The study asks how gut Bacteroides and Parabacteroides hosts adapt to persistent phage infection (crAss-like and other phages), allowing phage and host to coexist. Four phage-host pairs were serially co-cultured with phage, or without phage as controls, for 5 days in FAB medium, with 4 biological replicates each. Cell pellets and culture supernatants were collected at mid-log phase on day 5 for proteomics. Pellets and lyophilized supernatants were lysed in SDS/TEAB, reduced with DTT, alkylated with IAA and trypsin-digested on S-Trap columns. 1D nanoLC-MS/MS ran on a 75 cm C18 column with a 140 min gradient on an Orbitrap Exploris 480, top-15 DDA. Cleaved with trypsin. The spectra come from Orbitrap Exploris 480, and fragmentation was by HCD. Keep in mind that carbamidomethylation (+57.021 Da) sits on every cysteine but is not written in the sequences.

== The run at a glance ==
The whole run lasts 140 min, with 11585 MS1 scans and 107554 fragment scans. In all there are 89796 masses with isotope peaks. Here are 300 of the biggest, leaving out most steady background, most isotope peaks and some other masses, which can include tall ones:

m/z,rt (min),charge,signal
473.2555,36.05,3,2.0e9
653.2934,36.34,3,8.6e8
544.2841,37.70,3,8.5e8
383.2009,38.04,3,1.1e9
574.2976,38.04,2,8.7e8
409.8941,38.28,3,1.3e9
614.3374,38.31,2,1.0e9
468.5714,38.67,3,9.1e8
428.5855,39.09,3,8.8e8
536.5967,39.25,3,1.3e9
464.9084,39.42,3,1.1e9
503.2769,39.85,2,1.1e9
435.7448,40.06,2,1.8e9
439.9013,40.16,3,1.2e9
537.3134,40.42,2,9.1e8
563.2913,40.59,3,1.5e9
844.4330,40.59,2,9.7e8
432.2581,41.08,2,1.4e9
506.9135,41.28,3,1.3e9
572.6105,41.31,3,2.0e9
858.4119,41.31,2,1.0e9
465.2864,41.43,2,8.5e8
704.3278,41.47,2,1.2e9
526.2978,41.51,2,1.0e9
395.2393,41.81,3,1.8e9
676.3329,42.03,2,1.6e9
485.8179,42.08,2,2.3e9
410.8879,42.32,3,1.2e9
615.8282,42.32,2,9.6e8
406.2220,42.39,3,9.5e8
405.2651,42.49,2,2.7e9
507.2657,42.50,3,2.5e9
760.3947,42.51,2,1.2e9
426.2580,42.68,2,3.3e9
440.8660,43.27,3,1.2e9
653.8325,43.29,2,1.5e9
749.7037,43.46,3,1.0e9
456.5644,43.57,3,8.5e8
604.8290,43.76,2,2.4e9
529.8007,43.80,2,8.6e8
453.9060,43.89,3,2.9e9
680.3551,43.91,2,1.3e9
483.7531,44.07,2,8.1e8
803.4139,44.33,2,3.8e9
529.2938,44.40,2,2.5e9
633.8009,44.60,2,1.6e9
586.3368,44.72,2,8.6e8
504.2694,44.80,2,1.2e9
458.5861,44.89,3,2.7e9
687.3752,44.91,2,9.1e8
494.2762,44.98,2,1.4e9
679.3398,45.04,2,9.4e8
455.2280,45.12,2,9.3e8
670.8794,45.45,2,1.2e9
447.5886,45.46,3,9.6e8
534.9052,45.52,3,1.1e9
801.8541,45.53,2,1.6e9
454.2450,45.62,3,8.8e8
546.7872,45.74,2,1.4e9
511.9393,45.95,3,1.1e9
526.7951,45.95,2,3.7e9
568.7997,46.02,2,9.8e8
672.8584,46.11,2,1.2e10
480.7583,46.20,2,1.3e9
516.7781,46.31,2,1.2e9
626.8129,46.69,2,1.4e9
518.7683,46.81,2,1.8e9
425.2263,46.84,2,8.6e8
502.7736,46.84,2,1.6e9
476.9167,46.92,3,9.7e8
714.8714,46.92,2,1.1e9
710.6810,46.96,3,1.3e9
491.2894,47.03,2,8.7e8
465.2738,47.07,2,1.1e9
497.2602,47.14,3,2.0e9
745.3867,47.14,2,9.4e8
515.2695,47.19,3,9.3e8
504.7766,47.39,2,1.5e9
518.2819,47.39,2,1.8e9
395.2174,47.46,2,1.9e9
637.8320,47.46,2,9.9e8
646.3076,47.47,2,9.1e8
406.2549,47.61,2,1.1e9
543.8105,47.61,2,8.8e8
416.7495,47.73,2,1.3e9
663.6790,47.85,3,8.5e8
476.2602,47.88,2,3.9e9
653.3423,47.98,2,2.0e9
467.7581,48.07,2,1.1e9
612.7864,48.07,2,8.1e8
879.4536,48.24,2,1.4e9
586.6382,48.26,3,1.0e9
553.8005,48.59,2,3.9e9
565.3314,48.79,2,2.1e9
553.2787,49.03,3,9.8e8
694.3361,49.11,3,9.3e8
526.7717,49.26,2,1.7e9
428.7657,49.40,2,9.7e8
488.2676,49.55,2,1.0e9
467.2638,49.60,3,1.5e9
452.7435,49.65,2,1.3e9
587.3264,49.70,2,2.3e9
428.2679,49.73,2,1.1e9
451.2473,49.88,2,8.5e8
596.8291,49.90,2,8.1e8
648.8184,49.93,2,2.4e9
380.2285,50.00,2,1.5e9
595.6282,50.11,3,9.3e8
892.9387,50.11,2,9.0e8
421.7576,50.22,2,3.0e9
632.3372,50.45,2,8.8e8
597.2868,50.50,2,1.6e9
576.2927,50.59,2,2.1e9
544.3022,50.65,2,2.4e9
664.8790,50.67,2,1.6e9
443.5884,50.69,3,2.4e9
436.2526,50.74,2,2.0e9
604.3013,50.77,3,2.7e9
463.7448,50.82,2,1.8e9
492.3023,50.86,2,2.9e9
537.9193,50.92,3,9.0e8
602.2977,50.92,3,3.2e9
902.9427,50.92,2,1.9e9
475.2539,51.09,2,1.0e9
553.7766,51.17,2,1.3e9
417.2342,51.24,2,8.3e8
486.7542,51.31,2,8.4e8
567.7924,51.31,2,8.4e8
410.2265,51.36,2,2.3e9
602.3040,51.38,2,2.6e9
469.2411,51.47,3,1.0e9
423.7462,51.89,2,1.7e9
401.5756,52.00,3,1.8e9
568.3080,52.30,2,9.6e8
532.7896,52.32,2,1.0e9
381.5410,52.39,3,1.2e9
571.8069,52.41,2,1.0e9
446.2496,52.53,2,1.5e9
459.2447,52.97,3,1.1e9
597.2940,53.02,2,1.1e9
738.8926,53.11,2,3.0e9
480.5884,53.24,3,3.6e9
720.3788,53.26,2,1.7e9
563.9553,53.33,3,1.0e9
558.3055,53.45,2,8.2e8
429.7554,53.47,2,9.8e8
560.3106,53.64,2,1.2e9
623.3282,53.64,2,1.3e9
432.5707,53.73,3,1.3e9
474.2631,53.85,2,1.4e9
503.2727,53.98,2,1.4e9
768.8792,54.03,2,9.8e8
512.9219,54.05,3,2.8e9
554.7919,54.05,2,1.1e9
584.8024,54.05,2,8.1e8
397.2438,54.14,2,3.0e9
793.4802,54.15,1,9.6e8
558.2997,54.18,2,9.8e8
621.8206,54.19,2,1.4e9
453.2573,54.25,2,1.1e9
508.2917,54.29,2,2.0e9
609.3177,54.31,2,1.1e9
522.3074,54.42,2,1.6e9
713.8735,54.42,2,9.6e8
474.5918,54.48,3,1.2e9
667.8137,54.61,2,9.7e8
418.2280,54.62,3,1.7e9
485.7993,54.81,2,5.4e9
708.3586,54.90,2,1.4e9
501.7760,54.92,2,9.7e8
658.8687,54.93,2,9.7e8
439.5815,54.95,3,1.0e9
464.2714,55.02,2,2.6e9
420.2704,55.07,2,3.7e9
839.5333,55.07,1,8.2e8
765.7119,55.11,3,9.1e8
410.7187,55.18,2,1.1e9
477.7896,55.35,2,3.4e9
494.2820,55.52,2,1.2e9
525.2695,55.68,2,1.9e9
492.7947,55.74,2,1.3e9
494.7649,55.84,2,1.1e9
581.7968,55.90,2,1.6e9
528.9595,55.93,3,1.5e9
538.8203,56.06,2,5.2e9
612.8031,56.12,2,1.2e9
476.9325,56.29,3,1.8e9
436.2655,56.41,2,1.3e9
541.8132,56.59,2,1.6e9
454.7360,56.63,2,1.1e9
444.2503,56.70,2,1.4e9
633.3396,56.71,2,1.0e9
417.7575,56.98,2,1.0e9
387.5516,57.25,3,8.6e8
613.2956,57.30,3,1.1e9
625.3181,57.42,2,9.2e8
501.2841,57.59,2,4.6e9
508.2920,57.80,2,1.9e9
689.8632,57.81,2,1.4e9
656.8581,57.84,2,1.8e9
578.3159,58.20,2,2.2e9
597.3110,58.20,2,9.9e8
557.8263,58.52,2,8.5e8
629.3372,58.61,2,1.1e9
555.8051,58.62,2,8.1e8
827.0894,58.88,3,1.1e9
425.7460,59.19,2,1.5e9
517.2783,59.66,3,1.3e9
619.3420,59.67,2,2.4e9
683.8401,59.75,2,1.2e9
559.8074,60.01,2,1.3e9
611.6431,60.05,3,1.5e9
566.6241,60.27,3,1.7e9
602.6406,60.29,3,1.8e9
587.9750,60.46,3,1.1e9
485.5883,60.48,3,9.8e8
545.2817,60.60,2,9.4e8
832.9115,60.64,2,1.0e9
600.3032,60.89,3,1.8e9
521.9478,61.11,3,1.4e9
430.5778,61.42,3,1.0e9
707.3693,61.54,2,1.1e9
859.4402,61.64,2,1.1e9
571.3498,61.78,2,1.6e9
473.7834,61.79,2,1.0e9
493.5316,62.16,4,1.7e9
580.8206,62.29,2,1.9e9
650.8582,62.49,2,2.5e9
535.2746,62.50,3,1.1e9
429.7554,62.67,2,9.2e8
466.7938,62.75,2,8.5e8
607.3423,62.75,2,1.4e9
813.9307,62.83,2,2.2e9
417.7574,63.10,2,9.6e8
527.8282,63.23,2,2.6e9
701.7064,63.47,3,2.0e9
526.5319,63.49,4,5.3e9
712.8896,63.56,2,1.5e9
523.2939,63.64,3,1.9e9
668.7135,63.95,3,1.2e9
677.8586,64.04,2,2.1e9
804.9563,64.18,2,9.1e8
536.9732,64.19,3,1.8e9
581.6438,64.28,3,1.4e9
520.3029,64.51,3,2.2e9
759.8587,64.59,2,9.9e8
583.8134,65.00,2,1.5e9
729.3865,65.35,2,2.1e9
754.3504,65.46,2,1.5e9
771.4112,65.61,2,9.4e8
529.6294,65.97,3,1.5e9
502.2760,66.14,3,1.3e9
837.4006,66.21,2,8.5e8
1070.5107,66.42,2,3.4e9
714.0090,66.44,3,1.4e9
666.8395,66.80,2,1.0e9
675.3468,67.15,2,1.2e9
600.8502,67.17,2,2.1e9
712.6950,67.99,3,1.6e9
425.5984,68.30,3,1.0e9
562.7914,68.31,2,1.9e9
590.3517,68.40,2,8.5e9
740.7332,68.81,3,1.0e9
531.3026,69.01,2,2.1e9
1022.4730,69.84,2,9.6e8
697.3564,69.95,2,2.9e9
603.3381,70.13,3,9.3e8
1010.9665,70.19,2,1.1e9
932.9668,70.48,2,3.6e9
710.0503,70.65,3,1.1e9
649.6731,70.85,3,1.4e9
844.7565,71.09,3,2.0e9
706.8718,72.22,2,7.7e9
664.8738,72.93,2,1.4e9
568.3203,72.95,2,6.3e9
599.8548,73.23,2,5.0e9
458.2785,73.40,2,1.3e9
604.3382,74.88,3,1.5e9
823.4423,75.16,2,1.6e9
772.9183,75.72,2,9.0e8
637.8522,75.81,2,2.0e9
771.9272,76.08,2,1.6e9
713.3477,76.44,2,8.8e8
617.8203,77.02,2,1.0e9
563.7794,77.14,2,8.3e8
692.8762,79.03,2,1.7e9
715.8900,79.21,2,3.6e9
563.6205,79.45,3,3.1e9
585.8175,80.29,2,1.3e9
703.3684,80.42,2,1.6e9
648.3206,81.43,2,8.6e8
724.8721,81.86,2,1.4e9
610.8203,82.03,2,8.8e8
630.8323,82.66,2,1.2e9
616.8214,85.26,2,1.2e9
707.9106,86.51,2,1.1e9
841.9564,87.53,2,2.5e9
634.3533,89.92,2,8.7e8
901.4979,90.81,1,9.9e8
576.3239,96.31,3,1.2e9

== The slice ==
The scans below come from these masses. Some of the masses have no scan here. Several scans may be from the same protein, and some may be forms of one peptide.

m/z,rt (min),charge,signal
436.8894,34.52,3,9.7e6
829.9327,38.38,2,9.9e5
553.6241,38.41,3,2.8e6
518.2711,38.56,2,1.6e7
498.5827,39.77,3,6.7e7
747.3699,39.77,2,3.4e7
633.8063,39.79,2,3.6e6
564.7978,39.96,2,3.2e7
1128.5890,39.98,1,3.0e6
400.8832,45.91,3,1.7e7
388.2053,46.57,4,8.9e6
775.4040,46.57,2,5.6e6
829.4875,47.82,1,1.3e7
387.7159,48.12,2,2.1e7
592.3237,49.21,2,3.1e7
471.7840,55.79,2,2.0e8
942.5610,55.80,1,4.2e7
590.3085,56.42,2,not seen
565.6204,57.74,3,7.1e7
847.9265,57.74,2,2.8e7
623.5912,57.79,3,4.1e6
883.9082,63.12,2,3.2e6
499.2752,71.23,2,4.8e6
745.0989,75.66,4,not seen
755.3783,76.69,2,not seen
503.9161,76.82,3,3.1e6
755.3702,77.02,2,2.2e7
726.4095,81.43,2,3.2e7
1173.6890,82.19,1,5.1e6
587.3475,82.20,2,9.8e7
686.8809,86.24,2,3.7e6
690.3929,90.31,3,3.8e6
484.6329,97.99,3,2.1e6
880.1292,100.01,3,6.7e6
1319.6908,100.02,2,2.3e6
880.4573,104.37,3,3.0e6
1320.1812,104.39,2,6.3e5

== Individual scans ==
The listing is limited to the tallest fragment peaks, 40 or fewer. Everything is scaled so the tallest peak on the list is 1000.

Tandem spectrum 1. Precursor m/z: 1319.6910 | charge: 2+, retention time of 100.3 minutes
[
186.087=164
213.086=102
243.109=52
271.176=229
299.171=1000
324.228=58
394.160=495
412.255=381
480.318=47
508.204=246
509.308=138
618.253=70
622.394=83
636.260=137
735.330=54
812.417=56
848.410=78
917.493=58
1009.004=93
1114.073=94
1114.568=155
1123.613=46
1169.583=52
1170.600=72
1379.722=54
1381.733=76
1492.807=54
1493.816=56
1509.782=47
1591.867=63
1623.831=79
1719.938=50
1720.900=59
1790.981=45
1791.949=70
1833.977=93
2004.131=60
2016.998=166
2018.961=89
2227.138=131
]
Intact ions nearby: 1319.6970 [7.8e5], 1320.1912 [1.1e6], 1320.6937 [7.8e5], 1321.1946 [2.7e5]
First choice: NALLPLPQTEIDKSNGVLVQNPDY (0.90)
Assigned peaks: 299.171 is b3, 394.160 is y3, 412.255 is b4, 508.204 is y4, 271.176 is a3, 2016.998 is y18, 186.087 is b2, 1114.568 is y20²⁺ isotope, 509.308 is b5, 636.260 is y5, 2227.138 is y20, 213.086 is internal PD, 1114.073 is y20²⁺, 1009.004 is y18²⁺, 622.394 is b6, 848.410 is y7, 1170.600 is y21²⁺, 618.253 is y5-H2O, 324.228 is internal LLP, 735.330 is y6, 243.109 is internal QN, 1790.981 is b17

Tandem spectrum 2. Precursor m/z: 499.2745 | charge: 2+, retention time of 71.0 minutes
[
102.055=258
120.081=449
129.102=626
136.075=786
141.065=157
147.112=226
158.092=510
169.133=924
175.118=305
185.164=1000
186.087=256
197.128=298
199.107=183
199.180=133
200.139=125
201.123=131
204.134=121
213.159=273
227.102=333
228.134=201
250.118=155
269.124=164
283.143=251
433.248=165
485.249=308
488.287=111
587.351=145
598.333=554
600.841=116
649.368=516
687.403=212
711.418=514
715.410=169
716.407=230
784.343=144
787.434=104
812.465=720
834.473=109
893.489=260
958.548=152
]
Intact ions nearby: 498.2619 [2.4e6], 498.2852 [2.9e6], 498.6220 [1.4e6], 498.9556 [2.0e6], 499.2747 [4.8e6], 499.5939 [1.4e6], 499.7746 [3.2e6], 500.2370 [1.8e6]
First choice: NATLLYFR (0.99)
Assigned peaks: 136.075 is immonium Y, 812.465 is y6, 598.333 is y4, 711.418 is y5, 158.092 is a2, 120.081 is immonium F, 485.249 is y3, 175.118 is y1, 186.087 is b2, 433.248 is y7-H2O²⁺, 269.124 is b3-H2O

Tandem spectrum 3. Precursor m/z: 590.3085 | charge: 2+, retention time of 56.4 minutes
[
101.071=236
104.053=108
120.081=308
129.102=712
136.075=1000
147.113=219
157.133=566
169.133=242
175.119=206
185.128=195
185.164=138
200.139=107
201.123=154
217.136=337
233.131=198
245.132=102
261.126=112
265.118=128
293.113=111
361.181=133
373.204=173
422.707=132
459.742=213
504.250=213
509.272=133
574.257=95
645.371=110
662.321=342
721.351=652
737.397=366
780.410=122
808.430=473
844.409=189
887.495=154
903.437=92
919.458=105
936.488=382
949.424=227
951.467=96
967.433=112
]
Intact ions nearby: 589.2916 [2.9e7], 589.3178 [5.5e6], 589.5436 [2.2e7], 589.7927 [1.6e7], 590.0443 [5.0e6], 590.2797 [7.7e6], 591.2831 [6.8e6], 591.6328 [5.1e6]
First choice: unknown

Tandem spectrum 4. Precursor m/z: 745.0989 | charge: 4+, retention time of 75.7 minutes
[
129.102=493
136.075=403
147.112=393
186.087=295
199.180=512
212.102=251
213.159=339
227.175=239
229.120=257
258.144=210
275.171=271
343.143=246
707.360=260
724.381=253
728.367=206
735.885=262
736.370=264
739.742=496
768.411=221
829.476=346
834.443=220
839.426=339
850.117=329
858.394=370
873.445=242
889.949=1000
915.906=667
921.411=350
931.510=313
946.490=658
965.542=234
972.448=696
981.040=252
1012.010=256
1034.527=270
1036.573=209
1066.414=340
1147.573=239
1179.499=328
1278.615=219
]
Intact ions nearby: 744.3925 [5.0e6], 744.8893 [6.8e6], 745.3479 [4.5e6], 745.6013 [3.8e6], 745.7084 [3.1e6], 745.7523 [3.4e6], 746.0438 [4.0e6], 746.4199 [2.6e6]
First choice: IIYQCNEILDDIANSDHKDDTESIR (0.60)
Assigned peaks: 972.448 is y17²⁺, 915.906 is y16²⁺, 199.180 is a2, 136.075 is immonium Y, 858.394 is y15²⁺, 921.411 is b7, 1147.573 is b9, 227.175 is b2

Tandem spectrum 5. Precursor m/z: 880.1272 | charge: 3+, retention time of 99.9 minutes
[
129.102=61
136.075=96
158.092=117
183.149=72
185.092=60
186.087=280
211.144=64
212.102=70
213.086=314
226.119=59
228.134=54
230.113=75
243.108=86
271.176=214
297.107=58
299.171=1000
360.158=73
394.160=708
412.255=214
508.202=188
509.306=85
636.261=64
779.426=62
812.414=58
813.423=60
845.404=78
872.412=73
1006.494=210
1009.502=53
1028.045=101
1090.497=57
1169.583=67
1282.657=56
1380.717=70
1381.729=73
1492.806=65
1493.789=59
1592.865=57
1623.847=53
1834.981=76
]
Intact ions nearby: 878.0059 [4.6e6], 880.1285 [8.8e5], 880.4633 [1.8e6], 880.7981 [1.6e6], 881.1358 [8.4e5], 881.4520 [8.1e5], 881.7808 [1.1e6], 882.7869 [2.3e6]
Same neutral mass as scan 1, in a different charge state and at about the same time. Recurring here: that scan's b2, b3, b4, b5, y3, y4 and y5.
First choice: NALLPLPQTEIDKSNGVLVQNPDY (0.90)
Assigned peaks: 299.171 is b3, 394.160 is y3, 213.086 is internal PD, 186.087 is b2, 412.255 is b4, 271.176 is a3, 508.202 is y4, 158.092 is a2, 136.075 is immonium Y, 243.108 is internal QN, 509.306 is b5, 230.113 is internal QT, 183.149 is internal LP-CO, 212.102 is internal NP, 211.144 is internal LP, 636.261 is y5, 185.092 is internal PD-CO, 226.119 is internal PQ, 297.107 is y2, 228.134 is internal VQ

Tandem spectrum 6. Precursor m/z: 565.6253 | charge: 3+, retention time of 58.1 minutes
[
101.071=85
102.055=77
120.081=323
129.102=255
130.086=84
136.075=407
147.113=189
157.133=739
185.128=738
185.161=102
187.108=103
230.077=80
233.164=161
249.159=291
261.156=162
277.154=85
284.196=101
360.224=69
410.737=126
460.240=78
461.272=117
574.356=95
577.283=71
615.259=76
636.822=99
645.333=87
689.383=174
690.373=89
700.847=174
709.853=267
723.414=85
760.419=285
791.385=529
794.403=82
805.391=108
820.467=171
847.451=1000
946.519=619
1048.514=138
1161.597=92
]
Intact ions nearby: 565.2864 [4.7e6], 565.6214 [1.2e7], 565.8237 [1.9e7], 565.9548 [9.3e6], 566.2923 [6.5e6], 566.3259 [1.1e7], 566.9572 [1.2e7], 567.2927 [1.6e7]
First choice: IYEQIDKDLTEAEK (0.90)
Assigned peaks: 791.385 is y13²⁺, 136.075 is immonium Y, 249.159 is a2, 709.853 is y12²⁺, 129.102 is y1-H2O, 147.113 is y1, 700.847 is y12-H2O²⁺, 1048.514 is y9, 805.391 is y7, 636.822 is y11-NH3²⁺, 1161.597 is y10, 645.333 is y11²⁺, 101.071 is immonium Q, 277.154 is b2, 130.086 is y1-NH3, 102.055 is immonium E, 577.283 is y5
Apparently also in the isolation window: ALVSADITVNK (2+), giving 185.128 is b2, 261.156 is y2, 284.196 is b3, 360.224 is y3, 461.272 is y4, 574.356 is y5, 689.383 is y6, 760.419 is y7, 847.451 is y8, 946.519 is y9

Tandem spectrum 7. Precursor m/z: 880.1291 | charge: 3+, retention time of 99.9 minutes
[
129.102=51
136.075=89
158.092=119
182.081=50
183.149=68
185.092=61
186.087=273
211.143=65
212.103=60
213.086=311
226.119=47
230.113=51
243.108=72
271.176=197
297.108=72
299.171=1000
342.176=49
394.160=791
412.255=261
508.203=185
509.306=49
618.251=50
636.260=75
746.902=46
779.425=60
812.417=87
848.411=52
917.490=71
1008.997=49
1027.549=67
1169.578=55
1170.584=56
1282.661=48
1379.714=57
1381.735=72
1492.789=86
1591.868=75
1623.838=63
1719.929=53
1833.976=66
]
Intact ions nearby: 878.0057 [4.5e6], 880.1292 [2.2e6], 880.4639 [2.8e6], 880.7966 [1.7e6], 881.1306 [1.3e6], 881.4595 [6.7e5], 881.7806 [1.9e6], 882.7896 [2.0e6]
The same neutral mass as scan 1, in a different charge state and at about the same time. The peaks in common include that scan's b3, b4, b5, y3, y4, y5, y7 and y18²⁺.
First choice: NALLPLPQTEIDKSNGVLVQNPDY (0.90)
Assigned peaks: 299.171 is b3, 394.160 is y3, 213.086 is internal PD, 186.087 is b2, 412.255 is b4, 271.176 is a3, 508.203 is y4, 158.092 is a2, 136.075 is immonium Y, 636.260 is y5, 297.108 is y2, 243.108 is internal QN, 183.149 is internal LP-CO, 211.143 is internal LP, 185.092 is internal PD-CO, 212.103 is internal NP, 848.411 is y7, 230.113 is internal QT, 182.081 is y1, 618.251 is y5-H2O, 1008.997 is y18²⁺, 509.306 is b5, 342.176 is internal VQN, 226.119 is internal PQ

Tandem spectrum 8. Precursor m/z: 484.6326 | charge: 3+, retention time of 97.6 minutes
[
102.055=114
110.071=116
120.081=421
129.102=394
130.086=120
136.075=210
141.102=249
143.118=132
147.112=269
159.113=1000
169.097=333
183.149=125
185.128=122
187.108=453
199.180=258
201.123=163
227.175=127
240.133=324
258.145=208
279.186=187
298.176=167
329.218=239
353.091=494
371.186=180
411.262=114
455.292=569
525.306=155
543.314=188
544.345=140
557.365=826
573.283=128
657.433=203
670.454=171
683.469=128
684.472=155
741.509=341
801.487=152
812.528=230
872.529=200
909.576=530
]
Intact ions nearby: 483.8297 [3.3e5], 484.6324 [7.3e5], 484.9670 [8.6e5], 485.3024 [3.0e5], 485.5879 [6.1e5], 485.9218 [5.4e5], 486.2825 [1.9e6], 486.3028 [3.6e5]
First choice: SVLSGVPAALPSLIK (0.90)
Assigned peaks: 159.113 is a2, 557.365 is y5, 455.292 is y9²⁺, 909.576 is y9, 187.108 is b2, 129.102 is y1-H2O, 169.097 is b2-H2O, 240.133 is internal PAA, 147.112 is y1, 199.180 is internal LI-CO, 812.528 is y8, 258.145 is internal LSG, 543.314 is b6, 279.186 is y5²⁺, 670.454 is y6, 298.176 is internal LPS, 201.123 is internal LS, 525.306 is b6-H2O, 227.175 is internal LI, 185.128 is internal AL, 130.086 is y1-NH3, 411.262 is internal LPSL

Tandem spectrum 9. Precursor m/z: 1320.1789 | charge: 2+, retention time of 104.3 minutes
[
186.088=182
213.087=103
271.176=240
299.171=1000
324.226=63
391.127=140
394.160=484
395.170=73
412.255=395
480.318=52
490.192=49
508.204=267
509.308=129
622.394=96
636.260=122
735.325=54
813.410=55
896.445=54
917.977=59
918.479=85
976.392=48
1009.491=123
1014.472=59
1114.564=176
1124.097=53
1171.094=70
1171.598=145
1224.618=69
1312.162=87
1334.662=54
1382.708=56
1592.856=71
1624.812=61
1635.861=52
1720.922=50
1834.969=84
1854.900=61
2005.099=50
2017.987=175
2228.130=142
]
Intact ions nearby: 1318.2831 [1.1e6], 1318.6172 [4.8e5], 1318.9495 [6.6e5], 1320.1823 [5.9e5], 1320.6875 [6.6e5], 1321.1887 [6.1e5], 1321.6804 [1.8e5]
Relative to scan 1, the neutral mass is about 0.98 Da heavier. Recurring here: scan 1's b3, b4, b5, b6, y3, y4, y5 and y6. Shifted by that mass, divided by the ion's charge: that scan's y18 to 2017.987, y18²⁺ to 1009.491, y20 to 2228.130, y20²⁺ to 1114.564, y21²⁺ to 1171.094.
First choice: NALLPLPQTEIDKSN[Deamidated]GVLVQNPDY (0.85)
Assigned peaks: 299.171 is b3, 394.160 is y3, 412.255 is b4, 508.204 is y4, 271.176 is a3, 186.088 is b2, 1114.564 is y20²⁺, 2017.987 is y18, 1171.598 is y21²⁺ isotope, 2228.130 is y20, 509.308 is b5, 1009.491 is y18²⁺, 636.260 is y5, 213.087 is internal PD, 622.394 is b6, 1171.094 is y21²⁺, 324.226 is internal LLP, 1334.662 is y12, 735.325 is y6, 1635.861 is b15, 490.192 is y4-H2O

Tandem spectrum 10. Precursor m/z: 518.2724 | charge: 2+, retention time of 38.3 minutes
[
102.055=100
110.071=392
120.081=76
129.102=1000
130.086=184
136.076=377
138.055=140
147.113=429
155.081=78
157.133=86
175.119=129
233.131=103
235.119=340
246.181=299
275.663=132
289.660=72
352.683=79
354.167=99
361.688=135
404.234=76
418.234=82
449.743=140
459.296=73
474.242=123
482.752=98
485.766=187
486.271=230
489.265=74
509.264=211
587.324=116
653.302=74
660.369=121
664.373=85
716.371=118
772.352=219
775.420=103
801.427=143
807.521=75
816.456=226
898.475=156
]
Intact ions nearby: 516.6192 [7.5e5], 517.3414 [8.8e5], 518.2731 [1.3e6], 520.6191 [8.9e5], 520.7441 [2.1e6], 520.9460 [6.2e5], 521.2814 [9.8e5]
First choice: HPHVFGDVK (0.99)
Assigned peaks: 129.102 is y1-H2O, 147.113 is y1, 110.071 is immonium H, 235.119 is b2, 246.181 is y2, 772.352 is b7-H2O, 509.264 is precursor-H2O²⁺, 130.086 is y1-NH3, 898.475 is y8, 801.427 is y7, 449.743 is y8²⁺, 354.167 is b3-H2O, 664.373 is y6, 418.234 is y4, 120.081 is immonium F, 653.302 is internal PHVFGD

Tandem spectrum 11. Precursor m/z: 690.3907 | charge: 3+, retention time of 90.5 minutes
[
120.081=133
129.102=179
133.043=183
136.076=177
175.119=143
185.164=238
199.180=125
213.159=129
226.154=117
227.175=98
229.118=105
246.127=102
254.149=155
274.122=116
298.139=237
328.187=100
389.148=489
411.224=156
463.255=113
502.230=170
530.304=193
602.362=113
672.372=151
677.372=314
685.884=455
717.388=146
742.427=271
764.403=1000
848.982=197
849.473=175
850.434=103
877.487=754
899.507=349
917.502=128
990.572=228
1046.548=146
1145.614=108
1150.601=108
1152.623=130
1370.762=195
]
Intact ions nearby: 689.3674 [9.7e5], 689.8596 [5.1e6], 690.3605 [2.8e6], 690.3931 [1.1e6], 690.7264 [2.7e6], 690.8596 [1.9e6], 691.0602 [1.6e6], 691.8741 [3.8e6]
First choice: GTLTNVLPKVESLDQSVLR (0.99)
Assigned peaks: 685.884 is y12²⁺, 899.507 is y16²⁺, 677.372 is y12-NH3²⁺, 742.427 is y13²⁺, 848.982 is y15²⁺, 1370.762 is y12, 254.149 is b3-H2O, 1046.548 is y9, 717.388 is y6, 175.119 is y1, 917.502 is y8, 602.362 is y5, 1145.614 is y10
Apparently also in the isolation window: LDCLLSFANVAR (2+), giving 229.118 is b2, 389.148 is b3, 502.230 is b4, 530.304 is y5, 764.403 is y7, 877.487 is y8, 990.572 is y9, 1150.601 is y10

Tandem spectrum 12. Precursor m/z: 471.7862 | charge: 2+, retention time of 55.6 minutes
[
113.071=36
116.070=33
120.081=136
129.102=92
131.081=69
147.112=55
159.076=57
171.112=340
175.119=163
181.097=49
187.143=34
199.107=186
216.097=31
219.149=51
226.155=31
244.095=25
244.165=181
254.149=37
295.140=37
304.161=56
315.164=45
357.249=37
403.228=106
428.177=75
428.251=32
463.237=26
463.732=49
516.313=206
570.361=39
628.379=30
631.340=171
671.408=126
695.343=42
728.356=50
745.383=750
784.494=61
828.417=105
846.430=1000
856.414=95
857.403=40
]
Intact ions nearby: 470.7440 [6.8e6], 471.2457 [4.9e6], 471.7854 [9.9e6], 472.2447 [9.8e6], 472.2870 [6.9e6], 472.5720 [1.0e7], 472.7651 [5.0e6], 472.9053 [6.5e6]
First choice: GTLTNVLPK (0.90)
Assigned peaks: 244.165 is y2, 671.408 is y6, 129.102 is y1-H2O, 131.081 is a2, 784.494 is y7, 159.076 is b2, 147.112 is y1, 570.361 is y5, 254.149 is b3-H2O, 357.249 is y3, 226.155 is y2-H2O

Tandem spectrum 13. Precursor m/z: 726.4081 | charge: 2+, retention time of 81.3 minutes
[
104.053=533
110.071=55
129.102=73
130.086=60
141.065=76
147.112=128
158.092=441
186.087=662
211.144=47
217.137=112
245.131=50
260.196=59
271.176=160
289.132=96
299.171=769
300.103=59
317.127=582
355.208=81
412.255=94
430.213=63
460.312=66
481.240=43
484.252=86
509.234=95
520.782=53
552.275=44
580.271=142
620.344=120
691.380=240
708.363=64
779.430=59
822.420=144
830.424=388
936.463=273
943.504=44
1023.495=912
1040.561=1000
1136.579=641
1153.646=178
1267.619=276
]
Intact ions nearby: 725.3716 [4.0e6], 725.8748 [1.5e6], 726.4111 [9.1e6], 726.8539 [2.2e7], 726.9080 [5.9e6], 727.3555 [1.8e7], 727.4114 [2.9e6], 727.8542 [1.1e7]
Relative to scan 5, this peptide measures about 1186.56 Da lighter. Recurring here: that scan's b2, b3 and b4.
First choice: NALLPLPQTEIDK (0.99)
Assigned peaks: 1040.561 is y9, 299.171 is b3, 186.087 is b2, 158.092 is a2, 830.424 is y7, 1153.646 is y10, 271.176 is a3, 147.112 is y1, 412.255 is b4, 129.102 is y1-H2O, 130.086 is y1-NH3, 520.782 is y9²⁺, 211.144 is internal LP, 943.504 is y8
Apparently also in the isolation window: NAMLSNMACSLIK (2+), giving 260.196 is y2, 317.127 is b3, 430.213 is b4, 460.312 is y4, 620.344 is y5, 691.380 is y6, 822.420 is y7, 936.463 is y8, 1023.495 is y9, 1136.579 is y10, 1267.619 is y11

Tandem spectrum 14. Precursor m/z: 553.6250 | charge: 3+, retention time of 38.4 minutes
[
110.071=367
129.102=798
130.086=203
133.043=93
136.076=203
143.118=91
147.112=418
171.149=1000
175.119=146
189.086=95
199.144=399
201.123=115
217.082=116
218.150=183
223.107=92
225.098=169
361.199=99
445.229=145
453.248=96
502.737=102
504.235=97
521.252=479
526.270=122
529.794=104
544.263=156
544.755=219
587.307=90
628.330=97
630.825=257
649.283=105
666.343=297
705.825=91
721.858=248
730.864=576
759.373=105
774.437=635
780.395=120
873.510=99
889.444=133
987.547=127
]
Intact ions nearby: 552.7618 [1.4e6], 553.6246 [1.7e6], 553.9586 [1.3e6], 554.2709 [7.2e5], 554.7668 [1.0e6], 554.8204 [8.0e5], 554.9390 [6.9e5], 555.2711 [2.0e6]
First choice: VVEASDANVPKTTAEK (0.98)
Assigned peaks: 171.149 is a2, 129.102 is y1-H2O, 774.437 is y7, 730.864 is y14²⁺, 147.112 is y1, 199.144 is b2, 666.343 is y13²⁺, 630.825 is y12²⁺, 721.858 is y14-H2O²⁺, 130.086 is y1-NH3, 987.547 is y9, 780.395 is y15²⁺, 529.794 is y10²⁺, 873.510 is y8, 628.330 is internal PKTTAE, 587.307 is y11²⁺

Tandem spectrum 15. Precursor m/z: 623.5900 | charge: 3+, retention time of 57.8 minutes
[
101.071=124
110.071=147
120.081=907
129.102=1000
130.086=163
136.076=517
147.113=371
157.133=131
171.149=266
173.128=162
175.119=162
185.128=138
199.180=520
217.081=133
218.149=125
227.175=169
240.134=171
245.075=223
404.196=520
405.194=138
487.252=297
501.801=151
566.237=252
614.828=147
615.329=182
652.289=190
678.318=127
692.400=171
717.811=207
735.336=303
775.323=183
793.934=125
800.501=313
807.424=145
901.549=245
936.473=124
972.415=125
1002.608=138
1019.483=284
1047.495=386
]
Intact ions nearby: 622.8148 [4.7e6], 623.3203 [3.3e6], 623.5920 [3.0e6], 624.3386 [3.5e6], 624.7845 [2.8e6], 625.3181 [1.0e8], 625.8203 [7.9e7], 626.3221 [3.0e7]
First choice: GDFDMKDVCDHLCEK (0.90)
Assigned peaks: 129.102 is y1-H2O, 120.081 is immonium F, 147.113 is y1, 717.811 is y11²⁺, 652.289 is y10²⁺, 775.323 is y12²⁺, 130.086 is y1-NH3, 110.071 is immonium H

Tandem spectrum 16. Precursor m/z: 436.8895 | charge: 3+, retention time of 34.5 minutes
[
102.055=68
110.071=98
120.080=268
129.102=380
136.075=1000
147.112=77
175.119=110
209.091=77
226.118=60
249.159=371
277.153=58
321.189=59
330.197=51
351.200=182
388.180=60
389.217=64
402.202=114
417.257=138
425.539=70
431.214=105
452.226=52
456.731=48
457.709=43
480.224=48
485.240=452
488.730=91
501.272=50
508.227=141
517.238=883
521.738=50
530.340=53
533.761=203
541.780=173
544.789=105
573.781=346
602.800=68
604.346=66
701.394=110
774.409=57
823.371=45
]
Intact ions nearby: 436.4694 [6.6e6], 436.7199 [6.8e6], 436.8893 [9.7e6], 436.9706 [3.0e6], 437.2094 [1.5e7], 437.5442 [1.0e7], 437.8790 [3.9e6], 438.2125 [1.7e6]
First choice: NKYEDEINKR (0.99)
Assigned peaks: 136.075 is immonium Y, 517.238 is b4-H2O, 533.761 is y8²⁺, 417.257 is y3, 175.119 is y1, 431.214 is precursor-NH3³⁺, 102.055 is immonium E, 226.118 is b2-NH3, 321.189 is y5-H2O²⁺, 774.409 is y6, 530.340 is y4, 452.226 is y7²⁺, 330.197 is y5²⁺

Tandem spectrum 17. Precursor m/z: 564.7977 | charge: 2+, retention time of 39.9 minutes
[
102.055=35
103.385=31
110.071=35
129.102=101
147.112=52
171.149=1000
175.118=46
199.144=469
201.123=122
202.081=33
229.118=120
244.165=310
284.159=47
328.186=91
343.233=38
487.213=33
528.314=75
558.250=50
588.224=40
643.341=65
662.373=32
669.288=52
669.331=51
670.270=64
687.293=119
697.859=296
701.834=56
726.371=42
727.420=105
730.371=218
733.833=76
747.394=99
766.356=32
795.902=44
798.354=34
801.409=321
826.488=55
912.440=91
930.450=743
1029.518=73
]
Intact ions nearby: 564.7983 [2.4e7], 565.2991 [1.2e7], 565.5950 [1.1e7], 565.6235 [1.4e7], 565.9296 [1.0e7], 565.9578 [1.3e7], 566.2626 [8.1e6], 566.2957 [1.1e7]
Compared with scan 14, the neutral mass is about 530.27 Da lighter. Recurring here: scan 14's b2 and y1. Shifted by that mass: that scan's y7 to 244.165 (y2 here), y8 to 343.233 (y3 here).
First choice: VVEASDANVPK (0.99)
Assigned peaks: 171.149 is a2, 930.450 is y9, 199.144 is b2, 801.409 is y8, 244.165 is y2, 730.371 is y7, 201.123 is internal VE-CO, 229.118 is internal VE, 129.102 is y1-H2O, 328.186 is b3, 912.440 is y9-H2O, 528.314 is y5, 1029.518 is y10, 643.341 is y6, 147.112 is y1, 343.233 is y3, 102.055 is immonium E

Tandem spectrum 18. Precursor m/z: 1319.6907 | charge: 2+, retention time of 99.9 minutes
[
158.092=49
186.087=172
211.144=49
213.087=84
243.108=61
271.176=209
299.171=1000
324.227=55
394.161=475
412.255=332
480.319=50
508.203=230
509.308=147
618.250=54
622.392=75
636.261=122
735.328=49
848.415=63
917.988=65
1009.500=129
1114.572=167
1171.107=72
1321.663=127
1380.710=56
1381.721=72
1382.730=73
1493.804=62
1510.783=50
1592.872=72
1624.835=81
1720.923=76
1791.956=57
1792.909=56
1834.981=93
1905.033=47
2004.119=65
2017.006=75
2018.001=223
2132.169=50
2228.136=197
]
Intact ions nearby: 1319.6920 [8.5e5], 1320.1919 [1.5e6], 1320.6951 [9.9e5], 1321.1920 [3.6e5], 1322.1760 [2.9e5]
Same precursor as scan 1 and at about the same time. The peaks in common include that scan's b4, b5, b6, y3, y4, y5, y6 and y7.
First choice: NALLPLPQTEIDKSNGVLVQNPDY (0.90)
Assigned peaks: 299.171 is b3, 394.161 is y3, 412.255 is b4, 508.203 is y4, 271.176 is a3, 186.087 is b2, 509.308 is b5, 636.261 is y5, 213.087 is internal PD, 622.392 is b6, 848.415 is y7, 243.108 is internal QN, 324.227 is internal LLP, 618.250 is y5-H2O, 158.092 is a2, 211.144 is internal LP, 735.328 is y6

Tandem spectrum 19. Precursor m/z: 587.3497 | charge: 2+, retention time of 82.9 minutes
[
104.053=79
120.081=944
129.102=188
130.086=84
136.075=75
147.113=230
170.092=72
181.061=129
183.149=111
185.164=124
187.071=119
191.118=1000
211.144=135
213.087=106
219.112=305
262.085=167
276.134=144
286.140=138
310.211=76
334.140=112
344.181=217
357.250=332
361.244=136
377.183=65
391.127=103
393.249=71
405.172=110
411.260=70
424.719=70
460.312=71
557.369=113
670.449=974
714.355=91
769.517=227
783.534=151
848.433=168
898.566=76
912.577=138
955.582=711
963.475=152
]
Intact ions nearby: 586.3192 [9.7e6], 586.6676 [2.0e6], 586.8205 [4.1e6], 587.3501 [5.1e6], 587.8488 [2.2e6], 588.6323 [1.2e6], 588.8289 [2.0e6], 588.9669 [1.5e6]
First choice: AFGEVPLVTIK (0.99)
Assigned peaks: 191.118 is a2, 670.449 is y6, 120.081 is immonium F, 955.582 is y9, 219.112 is b2, 147.113 is y1, 769.517 is y7, 129.102 is y1-H2O, 276.134 is b3, 286.140 is internal GEV, 361.244 is y3, 211.144 is internal PL, 187.071 is internal GE, 334.140 is internal FGE, 183.149 is internal PL-CO, 405.172 is b4, 130.086 is y1-NH3, 898.566 is y8, 310.211 is internal VPL, 460.312 is y4, 411.260 is internal PLVT, 377.183 is a4

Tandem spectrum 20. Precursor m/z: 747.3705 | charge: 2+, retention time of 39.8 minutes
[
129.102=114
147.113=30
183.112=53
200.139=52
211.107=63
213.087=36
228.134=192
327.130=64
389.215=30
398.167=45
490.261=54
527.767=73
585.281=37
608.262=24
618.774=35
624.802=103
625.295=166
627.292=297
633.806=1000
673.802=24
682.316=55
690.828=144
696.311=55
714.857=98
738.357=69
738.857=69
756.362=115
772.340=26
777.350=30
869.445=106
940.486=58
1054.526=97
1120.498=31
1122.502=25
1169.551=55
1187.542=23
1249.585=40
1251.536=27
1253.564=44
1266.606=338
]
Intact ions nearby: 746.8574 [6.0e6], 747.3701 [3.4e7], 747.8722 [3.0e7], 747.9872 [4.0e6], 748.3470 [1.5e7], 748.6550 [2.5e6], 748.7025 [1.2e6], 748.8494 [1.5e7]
First choice: INPDNALEHTNQK (0.99)
Assigned peaks: 633.806 is y11²⁺, 1266.606 is y11, 228.134 is b2, 625.295 is b6, 690.828 is y12²⁺, 756.362 is y6, 129.102 is y1-H2O, 869.445 is y7, 624.802 is y11-H2O²⁺, 1054.526 is y9, 527.767 is y9²⁺, 738.857 is precursor-NH3²⁺, 738.357 is precursor-H2O²⁺, 327.130 is internal NPD, 211.107 is b2-NH3, 940.486 is y8, 682.316 is y12-NH3²⁺, 1169.551 is y10, 490.261 is y4, 200.139 is a2, 398.167 is internal PDNA, 1249.585 is y11-NH3, 585.281 is y10²⁺, 213.087 is internal PD, 147.113 is y1, 389.215 is y3, 608.262 is b6-NH3

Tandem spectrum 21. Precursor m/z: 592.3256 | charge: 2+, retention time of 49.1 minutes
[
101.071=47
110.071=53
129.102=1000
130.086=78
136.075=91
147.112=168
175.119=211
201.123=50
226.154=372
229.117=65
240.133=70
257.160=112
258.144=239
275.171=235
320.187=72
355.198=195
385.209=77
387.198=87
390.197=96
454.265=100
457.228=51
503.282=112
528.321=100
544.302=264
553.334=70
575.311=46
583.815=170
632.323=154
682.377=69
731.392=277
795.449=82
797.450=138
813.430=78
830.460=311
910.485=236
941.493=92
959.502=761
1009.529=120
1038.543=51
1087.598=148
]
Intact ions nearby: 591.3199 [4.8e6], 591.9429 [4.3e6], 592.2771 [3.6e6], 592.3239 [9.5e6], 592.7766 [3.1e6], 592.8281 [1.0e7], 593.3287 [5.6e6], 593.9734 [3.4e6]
First choice: RVELGLEPDR (0.60)
Assigned peaks: 175.119 is y1, 583.815 is precursor-NH3²⁺, 797.450 is b7, 1009.529 is b9, 387.198 is y3

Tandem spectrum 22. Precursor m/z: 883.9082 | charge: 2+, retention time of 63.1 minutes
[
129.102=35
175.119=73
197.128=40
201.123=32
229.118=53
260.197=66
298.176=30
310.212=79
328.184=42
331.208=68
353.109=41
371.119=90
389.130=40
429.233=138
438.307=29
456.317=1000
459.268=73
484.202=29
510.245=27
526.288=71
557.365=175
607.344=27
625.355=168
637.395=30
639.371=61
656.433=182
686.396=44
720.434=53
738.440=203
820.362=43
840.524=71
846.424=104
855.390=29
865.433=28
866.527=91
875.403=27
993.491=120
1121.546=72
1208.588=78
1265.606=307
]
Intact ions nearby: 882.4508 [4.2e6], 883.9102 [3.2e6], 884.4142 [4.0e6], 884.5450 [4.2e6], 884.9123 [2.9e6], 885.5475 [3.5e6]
First choice: EDGSIGSQFCQVQGVR (0.99)
Assigned peaks: 1265.606 is y11, 993.491 is y8, 846.424 is y7, 371.119 is b4-H2O, 1208.588 is y10, 175.119 is y1, 459.268 is y4, 1121.546 is y9, 331.208 is y3, 686.396 is y6, 389.130 is b4, 484.202 is b5-H2O, 875.403 is precursor-NH3²⁺

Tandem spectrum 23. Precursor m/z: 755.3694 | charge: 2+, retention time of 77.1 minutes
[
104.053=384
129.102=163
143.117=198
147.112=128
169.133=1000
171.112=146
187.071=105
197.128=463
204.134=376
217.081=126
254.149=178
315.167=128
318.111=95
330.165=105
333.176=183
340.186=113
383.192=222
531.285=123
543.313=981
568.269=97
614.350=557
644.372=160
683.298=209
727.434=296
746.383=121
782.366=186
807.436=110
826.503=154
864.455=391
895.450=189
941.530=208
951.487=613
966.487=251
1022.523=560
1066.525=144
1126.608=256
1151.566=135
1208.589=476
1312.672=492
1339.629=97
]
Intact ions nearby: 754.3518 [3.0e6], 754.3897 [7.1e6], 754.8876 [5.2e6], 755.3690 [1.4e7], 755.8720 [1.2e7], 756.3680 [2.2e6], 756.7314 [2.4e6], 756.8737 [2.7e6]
First choice: GLMGEASGYLEQVR (0.99)
Assigned peaks: 951.487 is y8, 1022.523 is y9, 1208.589 is y11, 864.455 is y7, 104.053 is immonium M, 143.117 is a2, 644.372 is y5, 171.112 is b2, 1151.566 is y10, 531.285 is y4, 807.436 is y6, 1339.629 is y12, 318.111 is internal MGE

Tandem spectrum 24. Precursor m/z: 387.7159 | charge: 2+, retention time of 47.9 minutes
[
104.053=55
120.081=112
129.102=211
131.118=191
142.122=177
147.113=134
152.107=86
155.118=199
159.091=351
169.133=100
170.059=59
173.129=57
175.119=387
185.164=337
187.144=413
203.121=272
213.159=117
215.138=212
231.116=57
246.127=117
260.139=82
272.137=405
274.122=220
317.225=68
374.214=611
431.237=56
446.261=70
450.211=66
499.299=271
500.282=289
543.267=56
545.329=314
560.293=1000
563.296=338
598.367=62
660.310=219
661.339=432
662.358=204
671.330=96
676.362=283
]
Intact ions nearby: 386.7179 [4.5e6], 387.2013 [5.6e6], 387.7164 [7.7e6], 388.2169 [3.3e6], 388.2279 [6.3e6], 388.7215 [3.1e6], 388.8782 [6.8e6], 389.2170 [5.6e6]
First choice: LTWGAAR (0.45) or ITWGAAR (0.45)
Assigned peaks, assuming the first: 560.293 is y5, 374.214 is y4, 661.339 is y6, 187.144 is a2, 272.137 is y5-NH3²⁺, 175.119 is y1, 159.091 is immonium W, 215.138 is b2, 543.267 is y5-NH3

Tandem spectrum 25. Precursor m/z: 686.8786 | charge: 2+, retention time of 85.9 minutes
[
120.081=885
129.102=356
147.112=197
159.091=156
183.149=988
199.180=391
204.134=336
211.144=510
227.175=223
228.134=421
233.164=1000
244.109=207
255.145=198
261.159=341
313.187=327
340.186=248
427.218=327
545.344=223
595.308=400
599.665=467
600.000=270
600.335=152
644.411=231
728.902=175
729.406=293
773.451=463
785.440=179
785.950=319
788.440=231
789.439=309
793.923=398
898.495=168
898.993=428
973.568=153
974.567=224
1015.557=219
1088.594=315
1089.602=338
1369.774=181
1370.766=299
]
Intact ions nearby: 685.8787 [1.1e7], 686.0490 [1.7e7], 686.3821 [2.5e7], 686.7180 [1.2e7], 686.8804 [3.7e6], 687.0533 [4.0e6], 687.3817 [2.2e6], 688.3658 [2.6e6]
First choice: unknown

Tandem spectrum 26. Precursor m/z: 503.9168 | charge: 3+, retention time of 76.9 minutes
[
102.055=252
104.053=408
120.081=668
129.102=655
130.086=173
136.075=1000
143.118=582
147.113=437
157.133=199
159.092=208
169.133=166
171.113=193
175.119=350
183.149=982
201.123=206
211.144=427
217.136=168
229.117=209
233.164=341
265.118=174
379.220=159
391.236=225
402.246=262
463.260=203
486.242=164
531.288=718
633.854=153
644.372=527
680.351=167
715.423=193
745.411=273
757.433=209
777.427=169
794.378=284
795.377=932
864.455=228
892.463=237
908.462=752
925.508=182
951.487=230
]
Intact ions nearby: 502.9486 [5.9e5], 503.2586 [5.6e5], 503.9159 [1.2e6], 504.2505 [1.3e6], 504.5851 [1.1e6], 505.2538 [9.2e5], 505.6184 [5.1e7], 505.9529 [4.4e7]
The same neutral mass as scan 23, at another charge and at about the same time. Shared peaks include scan 23's b2, y4, y5, y7 and y8.
First choice: GLMGEASGYLEQVR (0.99)
Assigned peaks: 136.075 is immonium Y, 531.288 is y4, 143.118 is a2, 644.372 is y5, 104.053 is immonium M, 175.119 is y1, 402.246 is y3, 102.055 is immonium E, 951.487 is y8, 864.455 is y7, 171.113 is b2

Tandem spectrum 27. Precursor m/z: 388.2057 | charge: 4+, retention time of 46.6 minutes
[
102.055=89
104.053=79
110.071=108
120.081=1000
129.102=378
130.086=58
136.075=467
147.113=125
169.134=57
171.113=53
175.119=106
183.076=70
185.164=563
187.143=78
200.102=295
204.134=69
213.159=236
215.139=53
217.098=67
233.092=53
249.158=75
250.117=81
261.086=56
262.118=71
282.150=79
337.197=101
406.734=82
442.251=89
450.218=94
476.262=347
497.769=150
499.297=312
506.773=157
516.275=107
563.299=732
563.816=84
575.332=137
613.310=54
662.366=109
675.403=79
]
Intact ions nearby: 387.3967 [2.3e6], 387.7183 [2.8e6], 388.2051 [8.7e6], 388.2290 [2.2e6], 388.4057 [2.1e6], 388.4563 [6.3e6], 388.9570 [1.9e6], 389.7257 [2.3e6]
First choice: FNYLEAHTIKEGK (0.99)
Assigned peaks: 120.081 is immonium F, 136.075 is immonium Y, 129.102 is y1-H2O, 506.773 is y9²⁺, 497.769 is y9-H2O²⁺, 147.113 is y1, 110.071 is immonium H, 442.251 is y8²⁺, 102.055 is immonium E, 406.734 is y7²⁺, 675.403 is y6, 262.118 is b2, 204.134 is y2, 130.086 is y1-NH3

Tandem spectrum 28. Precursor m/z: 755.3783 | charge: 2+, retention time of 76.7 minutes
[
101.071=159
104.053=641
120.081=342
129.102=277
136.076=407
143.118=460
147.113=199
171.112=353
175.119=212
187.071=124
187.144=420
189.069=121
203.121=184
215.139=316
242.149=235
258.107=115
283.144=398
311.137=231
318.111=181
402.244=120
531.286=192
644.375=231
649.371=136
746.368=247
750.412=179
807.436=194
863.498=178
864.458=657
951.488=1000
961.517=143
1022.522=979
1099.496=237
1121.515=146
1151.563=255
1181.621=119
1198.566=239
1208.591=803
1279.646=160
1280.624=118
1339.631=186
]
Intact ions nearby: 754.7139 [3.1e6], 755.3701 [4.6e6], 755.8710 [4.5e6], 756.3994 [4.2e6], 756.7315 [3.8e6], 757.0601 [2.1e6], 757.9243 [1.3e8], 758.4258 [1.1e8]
Same neutral mass as scan 26, at another charge and at about the same time. Shared peaks include that scan's b2, y1, y3, y4, y5, y7 and y8.
First choice: GLMGEASGYLEQVR (0.90)
Assigned peaks: 951.488 is y8, 1022.522 is y9, 1208.591 is y11, 864.458 is y7, 104.053 is immonium M, 143.118 is a2, 136.076 is immonium Y, 171.112 is b2, 1151.563 is y10, 746.368 is precursor-H2O²⁺, 644.375 is y5, 175.119 is y1, 807.436 is y6, 531.286 is y4, 1339.631 is y12, 318.111 is internal MGE, 101.071 is immonium Q, 187.071 is internal GE, 189.069 is internal MG, 402.244 is y3, 258.107 is internal EQ

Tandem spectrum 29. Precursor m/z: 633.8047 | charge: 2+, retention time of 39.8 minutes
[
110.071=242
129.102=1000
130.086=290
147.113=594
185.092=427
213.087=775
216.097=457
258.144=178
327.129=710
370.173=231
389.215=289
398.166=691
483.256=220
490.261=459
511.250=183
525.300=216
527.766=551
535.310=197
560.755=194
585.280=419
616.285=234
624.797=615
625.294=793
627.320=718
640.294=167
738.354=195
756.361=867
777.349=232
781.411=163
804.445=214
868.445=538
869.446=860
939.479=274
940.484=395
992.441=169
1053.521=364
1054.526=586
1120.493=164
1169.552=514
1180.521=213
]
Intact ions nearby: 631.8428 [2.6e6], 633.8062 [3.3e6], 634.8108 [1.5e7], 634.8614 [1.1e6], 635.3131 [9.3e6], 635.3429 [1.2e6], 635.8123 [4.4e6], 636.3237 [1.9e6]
Against scan 20, the neutral mass is about 227.13 Da lighter. The two peak together, so the shorter may have broken off the longer in the ion source. The peaks in common include scan 20's y4, y6, y7, y8, y9, y9²⁺, y10 and y10²⁺. Moved by the same mass: that scan's b6 to 398.166 (b4 here).
First choice: PDNALEHTNQK (0.99)
Assigned peaks: 129.102 is y1-H2O, 756.361 is y6, 869.446 is y7, 625.294 is precursor-NH3²⁺, 213.087 is b2, 627.320 is y5, 327.129 is b3, 398.166 is b4, 624.797 is precursor-H2O²⁺, 147.113 is y1, 1054.526 is y9, 527.766 is y9²⁺, 1169.552 is y10, 490.261 is y4, 216.097 is internal TN, 185.092 is a2, 585.280 is y10²⁺, 940.484 is y8, 130.086 is y1-NH3, 389.215 is y3, 110.071 is immonium H, 777.349 is b7, 370.173 is y6-NH3²⁺, 483.256 is a5, 738.354 is y6-H2O, 560.755 is b10²⁺, 511.250 is b5, 258.144 is y2-NH3, 992.441 is b9, 640.294 is b6, 1120.493 is b10

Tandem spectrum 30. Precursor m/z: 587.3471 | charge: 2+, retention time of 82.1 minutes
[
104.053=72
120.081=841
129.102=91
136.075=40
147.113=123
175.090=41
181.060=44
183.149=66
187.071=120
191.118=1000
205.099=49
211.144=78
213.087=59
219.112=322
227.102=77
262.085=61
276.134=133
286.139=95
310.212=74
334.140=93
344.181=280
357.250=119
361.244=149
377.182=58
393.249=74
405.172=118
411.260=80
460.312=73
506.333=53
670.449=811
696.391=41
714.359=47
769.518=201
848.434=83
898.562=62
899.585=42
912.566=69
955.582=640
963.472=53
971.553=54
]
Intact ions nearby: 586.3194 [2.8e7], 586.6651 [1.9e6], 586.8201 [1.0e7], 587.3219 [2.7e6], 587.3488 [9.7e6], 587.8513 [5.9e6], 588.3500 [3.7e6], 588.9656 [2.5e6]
The same precursor as scan 19. Shared peaks include that scan's b4, y1, y3, y4, y6, y7, y8 and y9.
First choice: AFGEVPLVTIK (0.99)
Assigned peaks: 191.118 is a2, 120.081 is immonium F, 670.449 is y6, 955.582 is y9, 219.112 is b2, 769.518 is y7, 361.244 is y3, 276.134 is b3, 147.113 is y1, 187.071 is internal GE, 405.172 is b4, 286.139 is internal GEV, 334.140 is internal FGE, 129.102 is y1-H2O, 411.260 is internal PLVT, 211.144 is internal PL, 310.212 is internal VPL, 460.312 is y4, 183.149 is internal PL-CO, 898.562 is y8, 377.182 is a4, 205.099 is internal FG

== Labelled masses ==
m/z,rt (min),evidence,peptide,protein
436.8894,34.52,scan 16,NKYEDEINKR,"KRT1 of Homo sapiens (or a close relative), a contaminant"
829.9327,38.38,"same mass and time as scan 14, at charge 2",VVEASDANVPKTTAEK,RagB/SusD family nutrient uptake outer membrane protein (A0AAQ0LJS6)
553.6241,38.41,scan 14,VVEASDANVPKTTAEK,RagB/SusD family nutrient uptake outer membrane protein (A0AAQ0LJS6)
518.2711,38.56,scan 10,HPHVFGDVK,Nucleoside triphosphate pyrophosphohydrolase (A0A3E4KZR9)
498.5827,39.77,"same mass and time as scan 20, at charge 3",INPDNALEHTNQK,Nucleoside triphosphate pyrophosphohydrolase (A0A3E4KZR9)
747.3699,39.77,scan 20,INPDNALEHTNQK,Nucleoside triphosphate pyrophosphohydrolase (A0A3E4KZR9)
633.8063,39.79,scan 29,PDNALEHTNQK,Nucleoside triphosphate pyrophosphohydrolase (A0A3E4KZR9)
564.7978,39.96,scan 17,VVEASDANVPK,RagB/SusD family nutrient uptake outer membrane protein (A0AAQ0LJS6)
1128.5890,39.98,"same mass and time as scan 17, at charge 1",VVEASDANVPK,RagB/SusD family nutrient uptake outer membrane protein (A0AAQ0LJS6)
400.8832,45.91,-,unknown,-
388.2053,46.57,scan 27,FNYLEAHTIKEGK,Nucleoside triphosphate pyrophosphohydrolase (A0A3E4KZR9)
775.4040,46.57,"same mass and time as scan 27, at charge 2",FNYLEAHTIKEGK,Nucleoside triphosphate pyrophosphohydrolase (A0A3E4KZR9)
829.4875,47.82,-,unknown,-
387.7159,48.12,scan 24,LTWGAAR (I or L uncertain),RagB/SusD family nutrient uptake outer membrane protein (A0AAQ0LJS6)
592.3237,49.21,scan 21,RVELGLEPDR (uncertain),"RagB/SusD family nutrient uptake outer membrane protein (A0AAQ0LJS6), if the peptide is right"
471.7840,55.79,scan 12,GTLTNVLPK,RagB/SusD family nutrient uptake outer membrane protein (A0AAQ0LJS6)
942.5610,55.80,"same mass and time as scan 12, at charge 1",GTLTNVLPK,RagB/SusD family nutrient uptake outer membrane protein (A0AAQ0LJS6)
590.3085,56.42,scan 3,unknown,-
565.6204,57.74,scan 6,IYEQIDKDLTEAEK,RagB/SusD family nutrient uptake outer membrane protein (A0AAQ0LJS6)
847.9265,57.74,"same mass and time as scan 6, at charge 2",IYEQIDKDLTEAEK,RagB/SusD family nutrient uptake outer membrane protein (A0AAQ0LJS6)
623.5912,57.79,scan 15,GDFDMKDVCDHLCEK,Nucleoside triphosphate pyrophosphohydrolase (A0A3E4KZR9)
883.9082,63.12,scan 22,EDGSIGSQFCQVQGVR,RagB/SusD family nutrient uptake outer membrane protein (A0AAQ0LJS6)
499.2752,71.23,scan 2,NATLLYFR,RagB/SusD family nutrient uptake outer membrane protein (A0AAQ0LJS6)
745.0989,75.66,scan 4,IIYQCNEILDDIANSDHKDDTESIR (uncertain),"RagB/SusD family nutrient uptake outer membrane protein (A0AAQ0LJS6), if the peptide is right"
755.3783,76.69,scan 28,GLMGEASGYLEQVR,RagB/SusD family nutrient uptake outer membrane protein (A0AAQ0LJS6)
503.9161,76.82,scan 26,GLMGEASGYLEQVR,RagB/SusD family nutrient uptake outer membrane protein (A0AAQ0LJS6)
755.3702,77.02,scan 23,GLMGEASGYLEQVR,RagB/SusD family nutrient uptake outer membrane protein (A0AAQ0LJS6)
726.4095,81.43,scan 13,NALLPLPQTEIDK,RagB/SusD family nutrient uptake outer membrane protein (A0AAQ0LJS6)
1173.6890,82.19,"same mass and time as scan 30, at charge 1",AFGEVPLVTIK,RagB/SusD family nutrient uptake outer membrane protein (A0AAQ0LJS6)
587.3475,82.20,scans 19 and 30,AFGEVPLVTIK,RagB/SusD family nutrient uptake outer membrane protein (A0AAQ0LJS6)
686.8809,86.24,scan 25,unknown,-
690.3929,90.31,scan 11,GTLTNVLPKVESLDQSVLR,RagB/SusD family nutrient uptake outer membrane protein (A0AAQ0LJS6)
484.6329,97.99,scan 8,SVLSGVPAALPSLIK,Nucleoside triphosphate pyrophosphohydrolase (A0A3E4KZR9)
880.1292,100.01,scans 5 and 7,NALLPLPQTEIDKSNGVLVQNPDY,RagB/SusD family nutrient uptake outer membrane protein (A0AAQ0LJS6)
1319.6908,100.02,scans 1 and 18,NALLPLPQTEIDKSNGVLVQNPDY,RagB/SusD family nutrient uptake outer membrane protein (A0AAQ0LJS6)
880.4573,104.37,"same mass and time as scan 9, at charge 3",NALLPLPQTEIDKSN[Deamidated]GVLVQNPDY,RagB/SusD family nutrient uptake outer membrane protein (A0AAQ0LJS6)
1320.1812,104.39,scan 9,NALLPLPQTEIDKSN[Deamidated]GVLVQNPDY,RagB/SusD family nutrient uptake outer membrane protein (A0AAQ0LJS6)

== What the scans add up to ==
- Scans 1, 2, 5, 6, 7, 9, 11, 12, 13, 14, 17, 18, 19, 22, 23, 24, 26, 28 and 30: 12 peptides of RagB/SusD family nutrient uptake outer membrane protein (DWX27_19865, A0AAQ0LJS6, Bacteroides intestinalis). These scans cover residues 158-198, 212-218, 281-296, 326-333, 405-418, 423-441 and 483-506 of its 506 residues. Scans 4 and 21 may belong here too.
- Scans 8, 10, 15, 20, 27 and 29: 6 peptides of Nucleoside triphosphate pyrophosphohydrolase (DWX27_04425, A0A3E4KZR9, Bacteroides intestinalis). These scans cover residues 82-96, 101-109, 133-147, 211-223 and 228-240 of its 262 residues.